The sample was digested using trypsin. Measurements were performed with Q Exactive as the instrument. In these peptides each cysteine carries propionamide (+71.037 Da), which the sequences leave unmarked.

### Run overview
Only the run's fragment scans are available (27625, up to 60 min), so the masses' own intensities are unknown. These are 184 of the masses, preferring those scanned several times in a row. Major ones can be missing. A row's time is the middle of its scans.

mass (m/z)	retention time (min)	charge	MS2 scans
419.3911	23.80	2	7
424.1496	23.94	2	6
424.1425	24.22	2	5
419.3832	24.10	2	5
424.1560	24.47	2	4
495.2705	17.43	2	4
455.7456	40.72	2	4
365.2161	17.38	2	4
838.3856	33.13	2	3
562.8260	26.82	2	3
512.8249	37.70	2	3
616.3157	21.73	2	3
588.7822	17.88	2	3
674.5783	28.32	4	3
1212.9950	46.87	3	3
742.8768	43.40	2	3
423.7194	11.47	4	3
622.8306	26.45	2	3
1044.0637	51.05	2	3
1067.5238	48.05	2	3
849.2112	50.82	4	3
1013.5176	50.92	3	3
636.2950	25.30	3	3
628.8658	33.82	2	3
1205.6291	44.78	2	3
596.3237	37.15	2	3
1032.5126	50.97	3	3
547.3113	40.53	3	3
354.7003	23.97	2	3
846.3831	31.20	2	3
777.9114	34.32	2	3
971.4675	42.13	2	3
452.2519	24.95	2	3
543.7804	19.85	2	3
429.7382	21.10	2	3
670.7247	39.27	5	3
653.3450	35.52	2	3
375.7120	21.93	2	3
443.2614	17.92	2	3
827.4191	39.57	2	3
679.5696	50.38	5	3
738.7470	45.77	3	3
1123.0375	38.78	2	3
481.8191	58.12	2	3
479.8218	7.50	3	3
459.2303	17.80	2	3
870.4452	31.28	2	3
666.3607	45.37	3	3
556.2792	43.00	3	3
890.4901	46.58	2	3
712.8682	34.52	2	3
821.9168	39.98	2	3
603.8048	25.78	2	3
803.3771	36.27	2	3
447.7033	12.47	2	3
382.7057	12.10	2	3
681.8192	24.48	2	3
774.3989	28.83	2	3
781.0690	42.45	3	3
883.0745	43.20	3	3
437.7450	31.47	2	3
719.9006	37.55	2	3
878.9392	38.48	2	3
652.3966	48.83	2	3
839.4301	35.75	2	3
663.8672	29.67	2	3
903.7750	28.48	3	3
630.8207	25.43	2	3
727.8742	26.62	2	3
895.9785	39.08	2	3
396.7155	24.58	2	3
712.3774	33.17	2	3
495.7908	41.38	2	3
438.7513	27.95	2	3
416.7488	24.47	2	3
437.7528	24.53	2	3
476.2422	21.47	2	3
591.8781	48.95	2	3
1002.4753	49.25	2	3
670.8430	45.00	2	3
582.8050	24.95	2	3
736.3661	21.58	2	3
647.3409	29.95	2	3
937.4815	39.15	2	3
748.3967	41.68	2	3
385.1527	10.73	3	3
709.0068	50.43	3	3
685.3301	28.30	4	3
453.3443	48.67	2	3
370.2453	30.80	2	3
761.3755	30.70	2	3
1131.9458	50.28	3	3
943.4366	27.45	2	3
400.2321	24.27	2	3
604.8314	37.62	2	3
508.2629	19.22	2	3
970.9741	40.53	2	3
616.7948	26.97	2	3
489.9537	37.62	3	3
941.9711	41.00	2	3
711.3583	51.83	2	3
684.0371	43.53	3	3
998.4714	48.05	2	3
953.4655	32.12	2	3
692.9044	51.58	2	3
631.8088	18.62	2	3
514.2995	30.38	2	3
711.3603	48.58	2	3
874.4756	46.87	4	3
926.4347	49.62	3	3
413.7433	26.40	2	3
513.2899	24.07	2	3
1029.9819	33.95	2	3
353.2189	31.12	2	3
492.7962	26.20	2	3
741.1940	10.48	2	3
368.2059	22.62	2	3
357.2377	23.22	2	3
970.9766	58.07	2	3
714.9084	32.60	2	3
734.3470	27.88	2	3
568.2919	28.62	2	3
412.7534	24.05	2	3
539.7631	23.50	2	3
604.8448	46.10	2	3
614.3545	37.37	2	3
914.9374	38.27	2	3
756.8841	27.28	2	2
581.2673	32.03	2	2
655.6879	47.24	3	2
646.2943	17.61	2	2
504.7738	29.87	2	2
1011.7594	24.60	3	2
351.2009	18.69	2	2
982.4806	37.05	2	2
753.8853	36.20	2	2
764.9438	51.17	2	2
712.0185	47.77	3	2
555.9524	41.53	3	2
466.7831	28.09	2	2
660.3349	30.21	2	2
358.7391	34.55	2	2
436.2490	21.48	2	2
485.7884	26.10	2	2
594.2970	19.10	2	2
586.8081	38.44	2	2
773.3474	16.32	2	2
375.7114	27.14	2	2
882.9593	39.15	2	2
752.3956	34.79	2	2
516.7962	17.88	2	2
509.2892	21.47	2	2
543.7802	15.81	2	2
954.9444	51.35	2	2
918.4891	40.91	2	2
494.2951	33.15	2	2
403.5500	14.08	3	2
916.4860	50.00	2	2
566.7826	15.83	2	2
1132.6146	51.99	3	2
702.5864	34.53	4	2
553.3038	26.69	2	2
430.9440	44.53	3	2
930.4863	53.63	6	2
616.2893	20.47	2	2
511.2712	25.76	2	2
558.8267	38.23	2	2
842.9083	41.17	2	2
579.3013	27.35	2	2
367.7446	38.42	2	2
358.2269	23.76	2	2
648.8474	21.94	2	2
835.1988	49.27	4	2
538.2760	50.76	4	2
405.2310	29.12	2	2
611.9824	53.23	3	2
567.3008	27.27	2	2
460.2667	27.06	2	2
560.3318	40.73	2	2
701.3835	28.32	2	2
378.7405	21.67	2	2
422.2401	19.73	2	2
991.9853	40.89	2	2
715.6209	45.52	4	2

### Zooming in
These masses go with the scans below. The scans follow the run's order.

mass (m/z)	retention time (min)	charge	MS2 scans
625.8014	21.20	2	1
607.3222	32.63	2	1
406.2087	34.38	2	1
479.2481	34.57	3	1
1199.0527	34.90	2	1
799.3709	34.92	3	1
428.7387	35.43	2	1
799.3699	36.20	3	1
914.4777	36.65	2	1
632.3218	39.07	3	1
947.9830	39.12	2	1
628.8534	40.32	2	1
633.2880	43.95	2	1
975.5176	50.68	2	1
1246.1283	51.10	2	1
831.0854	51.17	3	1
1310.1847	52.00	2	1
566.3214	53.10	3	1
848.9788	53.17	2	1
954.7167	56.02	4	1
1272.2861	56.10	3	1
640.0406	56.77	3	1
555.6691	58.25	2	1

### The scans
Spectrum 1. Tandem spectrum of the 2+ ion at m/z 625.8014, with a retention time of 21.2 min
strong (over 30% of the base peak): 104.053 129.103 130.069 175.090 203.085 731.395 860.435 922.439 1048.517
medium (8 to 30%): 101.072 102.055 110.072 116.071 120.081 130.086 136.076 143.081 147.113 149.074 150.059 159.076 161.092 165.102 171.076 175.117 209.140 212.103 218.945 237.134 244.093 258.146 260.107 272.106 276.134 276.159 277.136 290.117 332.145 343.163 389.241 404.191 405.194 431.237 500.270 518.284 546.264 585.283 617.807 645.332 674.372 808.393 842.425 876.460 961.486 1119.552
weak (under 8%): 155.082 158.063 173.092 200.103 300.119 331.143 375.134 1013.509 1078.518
Ion assignments: y1 +K (147.113) | y2 +E (276.159) | y3 +I (389.241) | y4 +E (518.284) | y8 (1048.517) | y1-18 (129.103) | y1-17 (130.086) | y2-18 (258.146) | y4-18 (500.270) | Imm-E (102.055)
Top hit: NSNCNKEIEK as its M+1 isotope
How sure: 0.30
Other candidates: MQDPQFAGQTK (confidence 0.20)

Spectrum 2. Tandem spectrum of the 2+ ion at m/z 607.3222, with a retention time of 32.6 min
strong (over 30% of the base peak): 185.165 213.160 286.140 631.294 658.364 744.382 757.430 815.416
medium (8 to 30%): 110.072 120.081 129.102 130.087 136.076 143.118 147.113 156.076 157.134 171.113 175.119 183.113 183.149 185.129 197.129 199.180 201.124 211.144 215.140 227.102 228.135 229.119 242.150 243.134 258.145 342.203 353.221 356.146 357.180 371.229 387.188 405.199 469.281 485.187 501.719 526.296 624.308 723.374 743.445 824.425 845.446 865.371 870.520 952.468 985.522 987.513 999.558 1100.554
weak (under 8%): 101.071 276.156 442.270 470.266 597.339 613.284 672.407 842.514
Ion assignments: y1 +K (147.113) | y2 +E (276.156) | y3 +E (405.199) | y5 +PE (631.294) | y6 +L (744.382) | y7 +A (815.416) | y9 +GL (985.522) | y10 +D (1100.554) | b2 +ID (229.119) | b3 +G (286.140) | b5 +LA (470.266) | y1-18 (129.102) | y1-17 (130.087) | y3-18 (387.188) | y5-18 (613.284) | a2 (201.124) | a3 (258.145) | a5 (442.270) | internal-GLA (242.150) | internal-PEE (356.146) | internal-DGLA (357.180) | internal-PEEE (485.187)
Top hit: IDGLALPEEEK
How sure: 0.99

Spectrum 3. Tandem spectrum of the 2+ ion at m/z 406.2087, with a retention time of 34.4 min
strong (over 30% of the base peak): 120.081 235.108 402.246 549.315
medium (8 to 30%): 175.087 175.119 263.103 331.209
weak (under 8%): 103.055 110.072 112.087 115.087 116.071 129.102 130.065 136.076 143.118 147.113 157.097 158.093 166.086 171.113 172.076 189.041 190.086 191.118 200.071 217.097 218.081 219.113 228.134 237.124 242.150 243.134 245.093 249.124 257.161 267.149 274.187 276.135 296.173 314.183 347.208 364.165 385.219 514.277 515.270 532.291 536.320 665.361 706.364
Ion assignments: y1 +R (175.119) | y2 +V (274.187) | y3 +G (331.209) | y4 +A (402.246) | y5 +F (549.315) | b2 +DF (263.103) | y1-17 (158.093) | y2-17 (257.161) | y3-17 (314.183) | y4-17 (385.219) | y5-17 (532.291) | b2-18 (245.093) | a2 (235.108) | internal-GV-28 (129.102) | internal-GV (157.097) | internal-FA-28 (191.118) | internal-FA (219.113) | internal-AGV (228.134) | internal-FAG (276.135) | Imm-R-17 (112.087) | Imm-F (120.081)
Top hit: DFFAGVR
How sure: 0.99

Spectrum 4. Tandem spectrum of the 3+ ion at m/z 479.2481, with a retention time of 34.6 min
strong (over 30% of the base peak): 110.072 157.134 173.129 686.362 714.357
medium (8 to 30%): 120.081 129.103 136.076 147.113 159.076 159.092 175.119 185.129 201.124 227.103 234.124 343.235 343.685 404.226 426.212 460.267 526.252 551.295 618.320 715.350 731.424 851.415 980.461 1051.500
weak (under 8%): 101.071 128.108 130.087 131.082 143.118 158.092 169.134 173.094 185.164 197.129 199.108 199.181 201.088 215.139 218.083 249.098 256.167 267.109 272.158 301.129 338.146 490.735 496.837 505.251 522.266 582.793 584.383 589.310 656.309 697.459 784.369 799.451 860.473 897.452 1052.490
Ion assignments: y1 +R (175.119) | y4 +GAT (404.226) | y5 +F (551.295) | y6 +Y (714.357) | y7 +H (851.415) | y7^2 (426.212) | y8 +E (980.461) | y8^2 (490.735) | y9 +A (1051.500) | y9^2 (526.252) | y10^2 +L (582.793) | y11^2 +A (618.320) | b2 +SL (201.124) | b3 +A (272.158) | y1-17 (158.092) | a2 (173.129) | internal-LA-28 (157.134) | internal-AT (173.094) | internal-LA (185.129) | internal-AE (201.088) | internal-EH-18 (249.098) | internal-ALA (256.167) | internal-EH (267.109) | internal-HY (301.129) | internal-AEH (338.146) | Imm-H (110.072) | Imm-F (120.081) | Imm-Y (136.076)
Top hit: SLALAEHYFGATR
How sure: 0.99

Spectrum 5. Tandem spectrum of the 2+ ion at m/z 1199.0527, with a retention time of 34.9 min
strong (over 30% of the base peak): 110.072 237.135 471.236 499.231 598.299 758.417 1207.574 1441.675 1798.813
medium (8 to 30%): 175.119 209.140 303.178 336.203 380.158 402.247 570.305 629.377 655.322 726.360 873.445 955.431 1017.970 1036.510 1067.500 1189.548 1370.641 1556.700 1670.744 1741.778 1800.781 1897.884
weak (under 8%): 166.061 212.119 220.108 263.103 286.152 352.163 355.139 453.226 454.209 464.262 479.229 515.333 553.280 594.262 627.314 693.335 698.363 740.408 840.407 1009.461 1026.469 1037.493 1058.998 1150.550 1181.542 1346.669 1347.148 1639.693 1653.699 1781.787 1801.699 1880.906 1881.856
Ion assignments: y1 +R (175.119) | y2 +Q (303.178) | y3 +V (402.247) | y4 +L (515.333) | y5 +N (629.377) | y6 +E (758.417) | y7 +D (873.445) | y8 +Y (1036.510) | y9 +N (1150.550) | y10 +G (1207.574) | y11 +Y (1370.641) | y12 +A (1441.675) | y13 +D (1556.700) | y14 +N (1670.744) | y15 +A (1741.778) | y16 +G (1798.813) | y17 +V (1897.884) | y18^2 +H (1017.970) | y19^2 +V (1067.500) | b2 +FD (263.103) | b4 +VH (499.231) | b5 +V (598.299) | b6 +G (655.322) | b7 +A (726.360) | b8 +N (840.407) | b9 +D (955.431) | b10 +A (1026.469) | y2-17 (286.152) | y6-18 (740.408) | y16-17 (1781.787) | y18-17^2 (1009.461) | y19-17^2 (1058.998) | a4 (471.236) | a5 (570.305) | a7 (698.363) | internal-VH-28 (209.140) | internal-VH (237.135) | internal-VHV (336.203) | internal-DVH (352.163) | Imm-H (110.072)
Top hit: FDVHVGANDAYGNYDENLVQR as its M+1 isotope
How sure: 0.99

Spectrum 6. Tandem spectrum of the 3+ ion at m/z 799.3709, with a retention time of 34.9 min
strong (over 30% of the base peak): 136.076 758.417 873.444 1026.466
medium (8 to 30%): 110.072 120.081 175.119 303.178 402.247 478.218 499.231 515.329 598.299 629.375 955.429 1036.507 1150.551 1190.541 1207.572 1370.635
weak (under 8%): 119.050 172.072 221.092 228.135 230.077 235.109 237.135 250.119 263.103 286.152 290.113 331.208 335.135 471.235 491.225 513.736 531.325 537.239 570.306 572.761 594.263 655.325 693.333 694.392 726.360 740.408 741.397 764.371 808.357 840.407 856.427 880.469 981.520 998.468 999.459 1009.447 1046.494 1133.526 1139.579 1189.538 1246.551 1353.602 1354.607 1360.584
Ion assignments: y1 +R (175.119) | y2 +Q (303.178) | y3 +V (402.247) | y4 +L (515.329) | y5 +N (629.375) | y6 +E (758.417) | y7 +D (873.444) | y8 +Y (1036.507) | y9 +N (1150.551) | y10 +G (1207.572) | y11 +Y (1370.635) | b2 +FD (263.103) | b4 +VH (499.231) | b4^2 (250.119) | b5 +V (598.299) | b6 +G (655.325) | b7 +A (726.360) | b8 +N (840.407) | b9 +D (955.429) | b9^2 (478.218) | b10 +A (1026.466) | b10^2 (513.736) | b11 +Y (1189.538) | b12 +G (1246.551) | b13 +N (1360.584) | y2-17 (286.152) | y6-18 (740.408) | y6-17 (741.397) | y9-17 (1133.526) | y10-17 (1190.541) | y11-17 (1353.602) | b10-17 (1009.447) | a2 (235.109) | a4 (471.235) | a5 (570.306) | a10 (998.468) | internal-GN (172.072) | internal-YG (221.092) | internal-NL (228.135) | internal-ND (230.077) | internal-VH (237.135) | internal-YGN (335.135) | Imm-H (110.072) | Imm-F (120.081) | Imm-Y (136.076) | y11-17 M+1 (1354.607)
Top hit: FDVHVGANDAYGNYDENLVQR
How sure: 0.99

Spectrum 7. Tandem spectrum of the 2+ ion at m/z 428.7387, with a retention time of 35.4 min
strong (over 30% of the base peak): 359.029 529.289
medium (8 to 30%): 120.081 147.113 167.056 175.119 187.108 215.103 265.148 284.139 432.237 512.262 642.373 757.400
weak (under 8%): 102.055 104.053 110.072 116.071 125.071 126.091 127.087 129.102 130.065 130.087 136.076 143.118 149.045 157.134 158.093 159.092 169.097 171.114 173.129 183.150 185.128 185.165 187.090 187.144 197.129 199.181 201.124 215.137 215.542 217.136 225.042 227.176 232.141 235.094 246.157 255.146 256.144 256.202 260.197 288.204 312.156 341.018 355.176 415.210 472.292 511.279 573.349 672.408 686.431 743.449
Ion assignments: y1 +R (175.119) | y2 +A (246.157) | y3 +W (432.237) | y4 +P (529.289) | y4^2 (265.148) | y5 +I (642.373) | y6 +D (757.400) | b2 +VD (215.103) | y1-17 (158.093) | y3-17 (415.210) | y4-18 (511.279) | y4-17 (512.262) | a2 (187.108) | internal-PW-28 (256.144) | internal-PW (284.139) | internal-PWA (355.176) | Imm-W (159.092)
Top hit: VDIPWAR
How sure: 0.99

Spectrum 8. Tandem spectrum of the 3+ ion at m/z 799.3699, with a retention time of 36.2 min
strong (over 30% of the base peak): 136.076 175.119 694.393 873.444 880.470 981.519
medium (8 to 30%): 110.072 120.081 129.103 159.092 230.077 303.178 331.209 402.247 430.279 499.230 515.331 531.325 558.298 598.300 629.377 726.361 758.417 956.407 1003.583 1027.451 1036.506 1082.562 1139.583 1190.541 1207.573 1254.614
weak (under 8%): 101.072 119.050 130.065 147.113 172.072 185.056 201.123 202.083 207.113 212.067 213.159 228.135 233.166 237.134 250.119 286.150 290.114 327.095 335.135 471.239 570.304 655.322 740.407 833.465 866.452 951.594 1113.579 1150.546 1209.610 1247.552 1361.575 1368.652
Same precursor as scan 6. Shared peaks include scan 6's y3, y4, y5, y6, y7, y8, y9 and y10.
Ion assignments: y1 +R (175.119) | y2 +Q (303.178) | y3 +V (402.247) | y4 +L (515.331) | y5 +N (629.377) | y6 +E (758.417) | y7 +D (873.444) | y8 +Y (1036.506) | y9 +N (1150.546) | y10 +G (1207.573) | b4 (499.230) | b4^2 (250.119) | b5 +V (598.300) | b6 +G (655.322) | b7 +A (726.361) | y2-17 (286.150) | y6-18 (740.407) | y10-17 (1190.541) | a4 (471.239) | a5 (570.304) | internal-GN (172.072) | internal-ND-28 (202.083) | internal-LV (213.159) | internal-NL (228.135) | internal-ND (230.077) | internal-VH (237.134) | internal-YGN (335.135) | Imm-Q (101.072) | Imm-H (110.072) | Imm-F (120.081) | Imm-Y (136.076)
Top hit: FDVHVGANDAYGNYDENLVQR
How sure: 0.99

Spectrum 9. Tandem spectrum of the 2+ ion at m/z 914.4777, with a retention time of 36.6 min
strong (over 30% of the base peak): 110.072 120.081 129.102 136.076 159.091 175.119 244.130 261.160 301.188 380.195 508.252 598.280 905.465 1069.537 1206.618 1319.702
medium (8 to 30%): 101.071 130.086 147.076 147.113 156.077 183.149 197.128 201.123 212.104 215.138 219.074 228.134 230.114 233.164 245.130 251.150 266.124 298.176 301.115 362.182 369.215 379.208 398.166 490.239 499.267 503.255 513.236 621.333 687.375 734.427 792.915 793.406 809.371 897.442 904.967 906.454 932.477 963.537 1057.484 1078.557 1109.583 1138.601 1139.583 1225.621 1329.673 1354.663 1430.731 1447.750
Ion assignments: no ion series assigned
Top hit: no peptide assigned

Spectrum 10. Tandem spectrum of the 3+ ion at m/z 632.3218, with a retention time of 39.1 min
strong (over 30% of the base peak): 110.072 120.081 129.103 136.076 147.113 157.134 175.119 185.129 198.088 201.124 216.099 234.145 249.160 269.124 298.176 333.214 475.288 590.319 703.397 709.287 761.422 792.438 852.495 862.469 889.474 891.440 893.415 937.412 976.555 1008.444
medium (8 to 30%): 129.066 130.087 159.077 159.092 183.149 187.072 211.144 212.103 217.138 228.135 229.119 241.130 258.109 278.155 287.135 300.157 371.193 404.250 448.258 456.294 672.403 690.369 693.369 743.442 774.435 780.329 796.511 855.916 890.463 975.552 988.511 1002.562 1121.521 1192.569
Ion assignments: y1 +K (147.113) | y2 +S (234.145) | y3 +V (333.214) | y4 +A (404.250) | y5 +A (475.288) | y6 +D (590.319) | y7 +L (703.397) | y8 +A (774.435) | y9 +D (889.474) | y10 +I (1002.562) | y17^2 (855.916) | y18^2 +A (891.440) | b2 +LA (185.129) | b9 (893.415) | b11 +ID (1121.521) | b12 +A (1192.569) | y1-18 (129.103) | y1-17 (130.087) | a2 (157.134) | internal-DAA (258.109) | internal-IDA (300.157) | internal-ALDA (371.193) | Imm-H (110.072)
Top hit: LAGDNHGLDIDALDAAVSK
How sure: 0.98

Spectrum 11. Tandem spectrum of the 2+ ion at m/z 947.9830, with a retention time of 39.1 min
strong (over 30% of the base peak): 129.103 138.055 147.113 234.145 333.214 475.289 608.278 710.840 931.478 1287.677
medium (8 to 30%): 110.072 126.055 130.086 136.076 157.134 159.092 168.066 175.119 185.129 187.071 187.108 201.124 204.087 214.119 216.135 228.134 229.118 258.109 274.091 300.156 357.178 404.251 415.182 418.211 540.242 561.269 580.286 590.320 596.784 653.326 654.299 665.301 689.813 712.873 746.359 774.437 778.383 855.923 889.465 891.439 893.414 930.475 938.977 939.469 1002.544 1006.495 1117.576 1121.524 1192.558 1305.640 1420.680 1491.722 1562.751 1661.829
Same neutral mass as scan 10, at another charge and at about the same time. The peaks in common include scan 10's y4, y5, y6, y8, y9, y10, y17^2 and y18^2.
Ion assignments: y1 +K (147.113) | y2 +S (234.145) | y3 +V (333.214) | y4 +A (404.251) | y5 +A (475.289) | y6 +D (590.320) | y8 +AL (774.437) | y9 +D (889.465) | y10 +I (1002.544) | y11 +D (1117.576) | y13 +GL (1287.677) | y14^2 +H (712.873) | y17^2 +GDN (855.923) | y18^2 +A (891.439) | b2 +LA (185.129) | b4 +GD (357.178) | b6 +NH (608.278) | b7 +G (665.301) | b8 +L (778.383) | b9 +D (893.414) | b10 +I (1006.495) | b11 +D (1121.524) | b11^2 (561.269) | b12 +A (1192.558) | b12^2 (596.784) | b13 +L (1305.640) | b13^2 (653.326) | b14 +D (1420.680) | b14^2 (710.840) | b15 +A (1491.722) | b15^2 (746.359) | b16 +A (1562.751) | b17 +V (1661.829) | y1-18 (129.103) | y1-17 (130.086) | y2-18 (216.135) | a2 (157.134) | a6 (580.286) | precursor-18^2 (938.977) | precursor-17^2 (939.469) | internal-DA (187.071) | internal-VS (187.108) | internal-LD-28 (201.124) | internal-LD (229.118) | internal-DAA (258.109) | internal-IDA (300.156) | internal-DIDA (415.182) | Imm-H (110.072)
Top hit: LAGDNHGLDIDALDAAVSK
How sure: 0.99

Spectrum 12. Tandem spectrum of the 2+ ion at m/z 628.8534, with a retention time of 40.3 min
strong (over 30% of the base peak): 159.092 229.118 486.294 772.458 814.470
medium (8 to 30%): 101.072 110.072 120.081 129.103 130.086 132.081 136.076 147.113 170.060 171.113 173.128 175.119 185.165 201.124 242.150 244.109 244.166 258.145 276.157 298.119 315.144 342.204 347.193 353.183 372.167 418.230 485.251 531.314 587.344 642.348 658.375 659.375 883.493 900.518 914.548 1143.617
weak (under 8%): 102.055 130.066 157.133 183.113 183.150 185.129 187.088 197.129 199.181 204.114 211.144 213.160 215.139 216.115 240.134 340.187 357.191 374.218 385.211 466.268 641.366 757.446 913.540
Ion assignments: y1 +K (147.113) | y2 +E (276.157) | y3 +A (347.193) | y4 +A (418.230) | y5 +L (531.314) | y6 +Q (659.375) | y7 +L (772.458) | y8 +Q (900.518) | y10 +GW (1143.617) | b2 +IG (171.113) | b3 +W (357.191) | b4 +Q (485.251) | y1-18 (129.103) | y1-17 (130.086) | y2-18 (258.145) | y6-18 (641.366) | y6-17 (642.348) | y8-17 (883.493) | internal-GWQ (372.167) | internal-LAAE (385.211) | Imm-Q (101.072) | Imm-E (102.055) | Imm-W (159.092)
Top hit: IGWQLQLAAEK
How sure: 0.99

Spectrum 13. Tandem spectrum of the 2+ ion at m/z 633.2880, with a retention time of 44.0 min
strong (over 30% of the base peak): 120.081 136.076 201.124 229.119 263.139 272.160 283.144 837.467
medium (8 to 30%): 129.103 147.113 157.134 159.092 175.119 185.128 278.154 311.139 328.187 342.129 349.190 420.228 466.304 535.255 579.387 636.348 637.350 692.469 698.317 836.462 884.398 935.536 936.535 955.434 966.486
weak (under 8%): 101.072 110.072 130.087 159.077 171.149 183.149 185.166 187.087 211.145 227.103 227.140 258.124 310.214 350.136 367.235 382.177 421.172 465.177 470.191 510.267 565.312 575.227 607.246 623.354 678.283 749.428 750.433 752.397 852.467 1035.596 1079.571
Ion assignments: y1 +K (147.113) | y2 +M (278.154) | y3 +A (349.190) | y4 +A (420.228) | y5 +D (535.255) | y6 +Y (698.317) | y7 +W (884.398) | y8 +A (955.434) | b2 +YF (311.139) | b3 +A (382.177) | y1-18 (129.103) | y1-17 (130.087) | a2 (283.144) | internal-AW (258.124) | internal-YDA (350.136) | internal-YDAA (421.172) | internal-WYD (465.177) | Imm-F (120.081) | Imm-Y (136.076) | Imm-W (159.092)
Top hit: YFAWYDAAMK
How sure: 0.99
Another precursor seems to contribute: DLVVSLAYQVR (2+), giving y1 (175.119) | b2 (229.119) | b3 (328.187) | y4 (565.312) | y5 (636.348) | y6 (749.428) | y7 (836.462) | y8 (935.536)

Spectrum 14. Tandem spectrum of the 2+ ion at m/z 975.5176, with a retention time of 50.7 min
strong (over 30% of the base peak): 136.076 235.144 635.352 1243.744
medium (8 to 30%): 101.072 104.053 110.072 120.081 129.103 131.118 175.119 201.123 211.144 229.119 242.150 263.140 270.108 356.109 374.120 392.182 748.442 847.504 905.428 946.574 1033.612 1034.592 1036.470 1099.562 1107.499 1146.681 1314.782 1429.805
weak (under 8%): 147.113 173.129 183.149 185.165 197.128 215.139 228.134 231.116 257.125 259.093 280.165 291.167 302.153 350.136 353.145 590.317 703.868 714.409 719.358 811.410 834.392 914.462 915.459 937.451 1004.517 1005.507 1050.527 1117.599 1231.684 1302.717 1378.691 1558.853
Ion assignments: y1 +R (175.119) | y5 (635.352) | y6 +L (748.442) | y7 +V (847.504) | y8 +V (946.574) | y9 +S (1033.612) | y10 +L (1146.681) | y11 +P (1243.744) | y12 +A (1314.782) | y13 +D (1429.805) | y14 +E (1558.853) | b2 +YV (263.140) | b3 +E (392.182) | a2 (235.144) | internal-LS-28 (173.129) | internal-PL-28 (183.149) | internal-LS (201.123) | internal-PL (211.144) | internal-VE (229.119) | internal-EE (259.093) | internal-EED-18 (356.109) | internal-EED (374.120) | Imm-Y (136.076)
Top hit: YVEEDAPLSVVLPTVYR
How sure: 0.99

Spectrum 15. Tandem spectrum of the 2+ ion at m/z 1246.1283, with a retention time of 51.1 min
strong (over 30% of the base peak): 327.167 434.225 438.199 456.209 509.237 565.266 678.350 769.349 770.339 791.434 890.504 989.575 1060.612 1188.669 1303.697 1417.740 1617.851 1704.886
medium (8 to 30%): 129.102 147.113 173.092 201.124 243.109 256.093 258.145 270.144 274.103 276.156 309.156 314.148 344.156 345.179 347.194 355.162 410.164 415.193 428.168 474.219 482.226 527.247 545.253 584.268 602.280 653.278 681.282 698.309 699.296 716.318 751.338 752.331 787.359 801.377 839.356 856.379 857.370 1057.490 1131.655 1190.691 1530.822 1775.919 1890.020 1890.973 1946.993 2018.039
Ion assignments: y1 +K (147.113) | y2 +E (276.156) | y3 +A (347.194) | y4 +S (434.225) | y5 +M (565.266) | y6 +L (678.350) | y7 +L (791.434) | y8 +V (890.504) | y9 +V (989.575) | y10 +A (1060.612) | y11 +A (1131.655) | y12 +G (1188.669) | y13 +D (1303.697) | y14 +N (1417.740) | y15 +L (1530.822) | y16 +S (1617.851) | y17 +S (1704.886) | y18 +A (1775.919) | y20 +GN (1946.993) | y21 +A (2018.039) | b3 +EGS (274.103) | b5 +VT (474.219) | b6 +A (545.253) | b7 +G (602.280) | b8 +N (716.318) | b9 +A (787.359) | y1-18 (129.102) | y2-18 (258.145) | b3-18 (256.093) | b4-18 (355.162) | b5-18 (456.209) | b6-18 (527.247) | b7-18 (584.268) | b8-18 (698.309) | b8-17 (699.296) | b9-18 (769.349) | b9-17 (770.339) | b10-18 (856.379) | b10-17 (857.370) | b12-17 (1057.490) | internal-TA (173.092) | internal-VT (201.124) | internal-AGN (243.109) | internal-AGNA (314.148) | internal-TAGN (344.156) | internal-GSVT (345.179)
Top hit: EGSVTAGNASSLNDGAAVVLLMSAEK
How sure: 0.99

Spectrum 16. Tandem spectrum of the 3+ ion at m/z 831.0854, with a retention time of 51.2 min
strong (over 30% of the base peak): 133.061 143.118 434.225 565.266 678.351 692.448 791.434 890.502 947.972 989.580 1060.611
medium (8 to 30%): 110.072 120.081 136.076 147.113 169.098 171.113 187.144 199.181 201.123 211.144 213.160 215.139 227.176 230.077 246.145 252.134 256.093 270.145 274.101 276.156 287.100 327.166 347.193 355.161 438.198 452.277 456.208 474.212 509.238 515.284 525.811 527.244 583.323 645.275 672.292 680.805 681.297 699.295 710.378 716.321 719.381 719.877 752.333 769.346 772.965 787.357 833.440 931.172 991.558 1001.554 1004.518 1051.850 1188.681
Same neutral mass as scan 15, in a different charge state and at about the same time. Shared peaks include scan 15's y4, y5, y6, y7, y8, y9, y10 and y12.
Ion assignments: y1 +K (147.113) | y2 +E (276.156) | y3 +A (347.193) | y4 +S (434.225) | y5 +M (565.266) | y6 +L (678.351) | y7 +L (791.434) | y8 +V (890.502) | y9 +V (989.580) | y10 +A (1060.611) | y12 +GA (1188.681) | b3 +EGS (274.101) | b8 (716.321) | b9 +A (787.357) | b3-18 (256.093) | b4-18 (355.161) | b5-18 (456.208) | b6-18 (527.244) | b8-17 (699.295) | b9-18 (769.346) | internal-AV-28 (143.118) | internal-AV (171.113) | internal-LL-28 (199.181) | internal-VT (201.123) | internal-VL (213.160) | internal-LL (227.176) | internal-ND (230.077) | internal-NDG (287.100)
Top hit: EGSVTAGNASSLNDGAAVVLLMSAEK
How sure: 0.99

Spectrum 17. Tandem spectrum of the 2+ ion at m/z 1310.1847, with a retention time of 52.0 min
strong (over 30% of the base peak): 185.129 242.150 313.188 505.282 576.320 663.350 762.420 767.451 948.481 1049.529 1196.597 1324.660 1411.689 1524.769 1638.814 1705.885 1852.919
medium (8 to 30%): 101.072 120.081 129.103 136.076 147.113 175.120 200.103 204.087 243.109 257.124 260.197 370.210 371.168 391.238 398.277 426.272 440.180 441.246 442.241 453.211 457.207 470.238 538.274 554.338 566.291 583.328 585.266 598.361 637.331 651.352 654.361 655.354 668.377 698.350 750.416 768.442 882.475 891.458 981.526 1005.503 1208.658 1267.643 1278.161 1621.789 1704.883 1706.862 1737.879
Ion assignments: y1 +K (147.113) | y2 +L (260.197) | y3 +M (391.238) | y4 +N (505.282) | y5 +A (576.320) | y6 +S (663.350) | y7 +V (762.420) | y8 +E (891.458) | y9 +G (948.481) | y10 +T (1049.529) | y11 +F (1196.597) | y12 +A (1267.643) | y13 +G (1324.660) | y14 +S (1411.689) | y15 +L (1524.769) | y16 +N (1638.814) | y17 +V (1737.879) | y18 +D (1852.919) | b2 +IA (185.129) | b5 +LGA (426.272) | b6 +Q (554.338) | b7 +N (668.377) | b8 +V (767.451) | b9 +D (882.475) | b10 +V (981.526) | b12 +NL (1208.658) | y1-18 (129.103) | y16-17 (1621.789) | b7-17 (651.352) | b8-17 (750.416) | a5 (398.277) | internal-AQ (200.103) | internal-ALG (242.150) | internal-QN (243.109) | internal-GAQ (257.124) | internal-ALGA (313.188) | internal-LGAQ (370.210) | internal-GAQN (371.168) | internal-QNVD (457.207) | Imm-Q (101.072) | Imm-F (120.081)
Top hit: IALGAQNVDVNLSGAFTGEVSANMLK
How sure: 0.99

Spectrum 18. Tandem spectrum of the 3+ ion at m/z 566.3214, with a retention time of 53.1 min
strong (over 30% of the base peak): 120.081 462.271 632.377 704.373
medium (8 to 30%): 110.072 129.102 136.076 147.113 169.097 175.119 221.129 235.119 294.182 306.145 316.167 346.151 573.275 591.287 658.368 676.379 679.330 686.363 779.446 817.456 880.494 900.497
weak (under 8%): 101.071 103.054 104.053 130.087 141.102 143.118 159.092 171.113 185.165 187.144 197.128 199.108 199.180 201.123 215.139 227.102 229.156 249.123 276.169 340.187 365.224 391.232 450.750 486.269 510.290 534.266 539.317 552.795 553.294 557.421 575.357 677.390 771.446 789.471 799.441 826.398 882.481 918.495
Ion assignments: y1 +K (147.113) | y2 +F (294.182) | y4 +PA (462.271) | y5 +I (575.357) | y6 +G (632.377) | y7 +F (779.446) | y8 +T (880.494) | b2 +HP (235.119) | b5 +EIG (534.266) | b6 +G (591.287) | b7 +L (704.373) | b8 +L (817.456) | y1-18 (129.102) | y1-17 (130.087) | y2-18 (276.169) | y15-18^2 (771.446) | b3-18 (346.151) | b6-18 (573.275) | b7-18 (686.363) | b8-18 (799.441) | b9-18 (900.497) | b9-18^2 (450.750) | b11-18^2 (552.795) | a7 (676.379) | internal-PA-28 (141.102) | internal-IG-28 (143.118) | internal-PA (169.097) | internal-IG (171.113) | internal-LT-28 (187.144) | internal-LT-18 (197.128) | internal-PE-28 (199.108) | internal-LT (215.139) | internal-TF-28 (221.129) | internal-PE (227.102) | internal-TF (249.123) | internal-TFG (306.145) | internal-PAF (316.167) | internal-PEI (340.187) | Imm-H (110.072) | Imm-F (120.081) | b11-18^2 M+1 (553.294)
Top hit: HPEIGGLLTFGIPAFK
How sure: 0.99

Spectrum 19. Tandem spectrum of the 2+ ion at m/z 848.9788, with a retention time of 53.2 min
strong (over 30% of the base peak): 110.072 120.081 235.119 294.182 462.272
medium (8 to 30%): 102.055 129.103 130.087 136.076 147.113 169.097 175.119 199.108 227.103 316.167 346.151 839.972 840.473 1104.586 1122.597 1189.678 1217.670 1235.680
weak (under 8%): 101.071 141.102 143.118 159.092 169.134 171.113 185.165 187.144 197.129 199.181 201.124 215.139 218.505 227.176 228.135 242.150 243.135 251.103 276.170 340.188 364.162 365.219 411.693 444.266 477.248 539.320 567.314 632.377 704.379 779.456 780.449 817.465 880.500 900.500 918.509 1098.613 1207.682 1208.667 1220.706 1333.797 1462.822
Same neutral mass as scan 18, at another charge and at about the same time. Recurring here: scan 18's b7, b8, y1, y2, y4, y6, y7 and y8.
Ion assignments: y1 +K (147.113) | y2 +F (294.182) | y3 +A (365.219) | y4 +P (462.272) | y6 +GI (632.377) | y7 +F (779.456) | y8 +T (880.500) | y12 (1220.706) | y13 +I (1333.797) | y14 +E (1462.822) | y15^2 +P (780.449) | b2 +HP (235.119) | b3 +E (364.162) | b4 +I (477.248) | b7 +GGL (704.379) | b8 +L (817.465) | b9 +T (918.509) | b11 +FG (1122.597) | b12 +I (1235.680) | y1-18 (129.103) | y1-17 (130.087) | y2-18 (276.170) | b3-18 (346.151) | b9-18 (900.500) | b11-18 (1104.586) | b12-18 (1217.670) | a12 (1207.682) | precursor-18^2 (839.972) | precursor-17^2 (840.473) | internal-PA-28 (141.102) | internal-IG-28 (143.118) | internal-PA (169.097) | internal-IG (171.113) | internal-LT-28 (187.144) | internal-LT-18 (197.129) | internal-PE-28 (199.108) | internal-LL-28 (199.181) | internal-LT (215.139) | internal-PE (227.103) | internal-LL (227.176) | internal-IGG (228.135) | internal-EI (243.135) | internal-PAF (316.167) | internal-PEI (340.188) | internal-PEIGGL (567.314) | Imm-E (102.055) | Imm-H (110.072) | Imm-F (120.081)
Top hit: HPEIGGLLTFGIPAFK
How sure: 0.99

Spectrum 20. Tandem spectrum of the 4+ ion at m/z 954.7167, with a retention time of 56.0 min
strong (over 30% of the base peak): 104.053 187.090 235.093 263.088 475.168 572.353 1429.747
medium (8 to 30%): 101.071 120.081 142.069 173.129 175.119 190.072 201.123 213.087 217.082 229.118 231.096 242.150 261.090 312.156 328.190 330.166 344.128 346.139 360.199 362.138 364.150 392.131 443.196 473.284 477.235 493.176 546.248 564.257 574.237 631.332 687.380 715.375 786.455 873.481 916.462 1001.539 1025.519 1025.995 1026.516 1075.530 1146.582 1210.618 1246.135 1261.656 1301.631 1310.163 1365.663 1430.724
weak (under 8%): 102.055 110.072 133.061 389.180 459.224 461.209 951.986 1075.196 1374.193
Ion assignments: y1 +R (175.119) | y4 +GAG (360.199) | y5 +L (473.284) | y6 +V (572.353) | y7 +D (687.380) | y8 +V (786.455) | y9 +S (873.481) | y10 +Q (1001.539) | y12 +PY (1261.656) | y12^2 (631.332) | y14 +PA (1429.747) | y14^2 (715.375) | y17^2 +HHQ (916.462) | y18^2 +A (951.986) | y19^2 +F (1025.519) | y22^2 +EQL (1210.618) | y23^2 +A (1246.135) | y24^2 +Q (1310.163) | y25^2 +Q (1374.193) | y26^2 +L (1430.724) | y29^3 +FSE (1075.196) | b2 +MM (263.088) | b3 +E (392.131) | b4 +T (493.176) | y11-18 (1146.582) | y25-17^2 (1365.663) | b4-18 (475.168) | b5-18 (574.237) | a2 (235.093) | internal-TV-28 (173.129) | internal-TV (201.123) | internal-ET-18 (213.087) | internal-SE (217.082) | internal-ET (231.096) | internal-LQ (242.150) | internal-ME (261.090) | internal-ETV-18 (312.156) | internal-DVL (328.190) | internal-ETV (330.166) | internal-MET-18 (344.128) | internal-FSE-18 (346.139) | internal-MET (362.138) | internal-FSE (364.150) | internal-PYQ (389.180) | internal-METV (461.209) | internal-ETVF (477.235) | Imm-Q (101.071) | Imm-E (102.055) | Imm-M (104.053) | Imm-H (110.072) | Imm-F (120.081) | y29^3 M+1 (1075.530)
Top hit: MMETVFSELQQAEQLFAHHQPAPYQSVDVLGAGR as its M+1 isotope
How sure: 0.99

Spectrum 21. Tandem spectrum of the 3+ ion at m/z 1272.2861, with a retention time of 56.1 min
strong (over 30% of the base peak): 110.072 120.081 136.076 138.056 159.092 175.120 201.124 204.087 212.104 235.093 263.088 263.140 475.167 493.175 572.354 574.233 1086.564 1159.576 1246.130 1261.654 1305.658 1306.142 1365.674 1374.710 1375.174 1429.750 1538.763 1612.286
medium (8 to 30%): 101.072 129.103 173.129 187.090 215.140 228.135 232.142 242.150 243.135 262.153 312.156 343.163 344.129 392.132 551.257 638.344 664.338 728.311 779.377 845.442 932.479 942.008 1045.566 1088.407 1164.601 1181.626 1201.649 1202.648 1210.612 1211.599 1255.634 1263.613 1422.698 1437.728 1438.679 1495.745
Ion assignments: y1 +R (175.120) | y2 +G (232.142) | y6 (572.354) | y11 (1164.601) | y12 +P (1261.654) | y14 +PA (1429.750) | y22^2 (1210.612) | y23^2 +A (1246.130) | y28^2 (1538.763) | y29^2 +F (1612.286) | b2 +MM (263.088) | b3 +E (392.132) | b4 +T (493.175) | y25-17^2 (1365.674) | b4-18 (475.167) | b5-18 (574.233) | a2 (235.093) | internal-TV-28 (173.129) | internal-TV (201.124) | internal-EL-28 (215.140) | internal-LQ (242.150) | internal-EL (243.135) | Imm-Q (101.072) | Imm-H (110.072) | Imm-F (120.081) | Imm-Y (136.076)
Top hit: MMETVFSELQQAEQLFAHHQPAPYQSVDVLGAGR
How sure: 0.90

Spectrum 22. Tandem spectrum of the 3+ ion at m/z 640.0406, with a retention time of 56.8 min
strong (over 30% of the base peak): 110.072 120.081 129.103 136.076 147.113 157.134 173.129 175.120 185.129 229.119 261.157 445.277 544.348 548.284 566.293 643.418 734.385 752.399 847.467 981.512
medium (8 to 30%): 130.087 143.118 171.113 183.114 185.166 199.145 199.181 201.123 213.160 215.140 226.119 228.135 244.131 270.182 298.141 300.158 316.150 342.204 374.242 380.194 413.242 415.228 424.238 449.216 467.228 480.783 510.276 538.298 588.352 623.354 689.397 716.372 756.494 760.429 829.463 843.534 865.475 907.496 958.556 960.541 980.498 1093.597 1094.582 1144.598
Ion assignments: y1 +K (147.113) | y2 +N (261.157) | y3 +L (374.242) | y4 +A (445.277) | y5 +V (544.348) | y6 +V (643.418) | y7 +L (756.494) | y8 +S (843.534) | y9 +D (958.556) | b3 +EIH (380.194) | b4 +S (467.228) | b5 +V (566.293) | b7 +PA (734.385) | b8 +L (847.467) | b8^2 (424.238) | b9 +L (960.541) | b9^2 (480.783) | b10^2 +D (538.298) | y1-18 (129.103) | y1-17 (130.087) | y2-17 (244.131) | b4-18 (449.216) | b5-18 (548.284) | b7-18 (716.372) | b8-18 (829.463) | b8-18^2 (415.228) | b11-18 (1144.598) | a2 (215.140) | internal-VA-28 (143.118) | internal-AL-28 (157.134) | internal-VA (171.113) | internal-SL-28 (173.129) | internal-SL-18 (183.114) | internal-AL (185.129) | internal-LV-28 (185.166) | internal-VV (199.145) | internal-SL (201.123) | internal-LV (213.160) | internal-LN (228.135) | internal-LD (229.119) | internal-VVA (270.182) | internal-LDS-18 (298.141) | internal-LDS (316.150) | internal-LLD (342.204) | internal-ALLD (413.242) | Imm-H (110.072)
Top hit: EIHSVPALLDSLVVALNK
How sure: 0.99

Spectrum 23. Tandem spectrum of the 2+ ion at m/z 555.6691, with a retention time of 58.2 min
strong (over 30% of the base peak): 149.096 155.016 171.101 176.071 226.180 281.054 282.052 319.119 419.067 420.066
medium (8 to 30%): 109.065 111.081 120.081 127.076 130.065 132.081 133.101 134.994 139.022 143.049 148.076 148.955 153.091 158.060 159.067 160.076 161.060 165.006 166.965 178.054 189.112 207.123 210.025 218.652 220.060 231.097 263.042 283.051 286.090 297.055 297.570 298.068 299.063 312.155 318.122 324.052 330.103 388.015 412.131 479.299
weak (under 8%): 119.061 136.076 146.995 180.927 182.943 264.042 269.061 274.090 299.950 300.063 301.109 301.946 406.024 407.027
Ion assignments: no ion series assigned
Top hit: unidentified

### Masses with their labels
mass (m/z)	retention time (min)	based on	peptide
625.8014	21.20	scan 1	NSNCNKEIEK as its M+1 isotope (only a guess)
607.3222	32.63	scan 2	IDGLALPEEEK
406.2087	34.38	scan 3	DFFAGVR
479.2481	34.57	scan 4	SLALAEHYFGATR
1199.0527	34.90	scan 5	FDVHVGANDAYGNYDENLVQR as its M+1 isotope
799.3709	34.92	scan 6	FDVHVGANDAYGNYDENLVQR
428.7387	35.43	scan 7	VDIPWAR
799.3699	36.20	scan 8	FDVHVGANDAYGNYDENLVQR
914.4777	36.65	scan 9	unknown
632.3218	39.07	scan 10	LAGDNHGLDIDALDAAVSK
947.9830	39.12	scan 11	LAGDNHGLDIDALDAAVSK
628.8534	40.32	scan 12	IGWQLQLAAEK
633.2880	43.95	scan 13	YFAWYDAAMK
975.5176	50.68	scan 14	YVEEDAPLSVVLPTVYR
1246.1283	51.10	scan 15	EGSVTAGNASSLNDGAAVVLLMSAEK
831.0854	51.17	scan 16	EGSVTAGNASSLNDGAAVVLLMSAEK
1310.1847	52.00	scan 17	IALGAQNVDVNLSGAFTGEVSANMLK
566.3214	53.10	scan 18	HPEIGGLLTFGIPAFK
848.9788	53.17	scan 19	HPEIGGLLTFGIPAFK
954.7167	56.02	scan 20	MMETVFSELQQAEQLFAHHQPAPYQSVDVLGAGR as its M+1 isotope
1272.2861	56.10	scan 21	MMETVFSELQQAEQLFAHHQPAPYQSVDVLGAGR
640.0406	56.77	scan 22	EIHSVPALLDSLVVALNK
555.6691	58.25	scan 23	unknown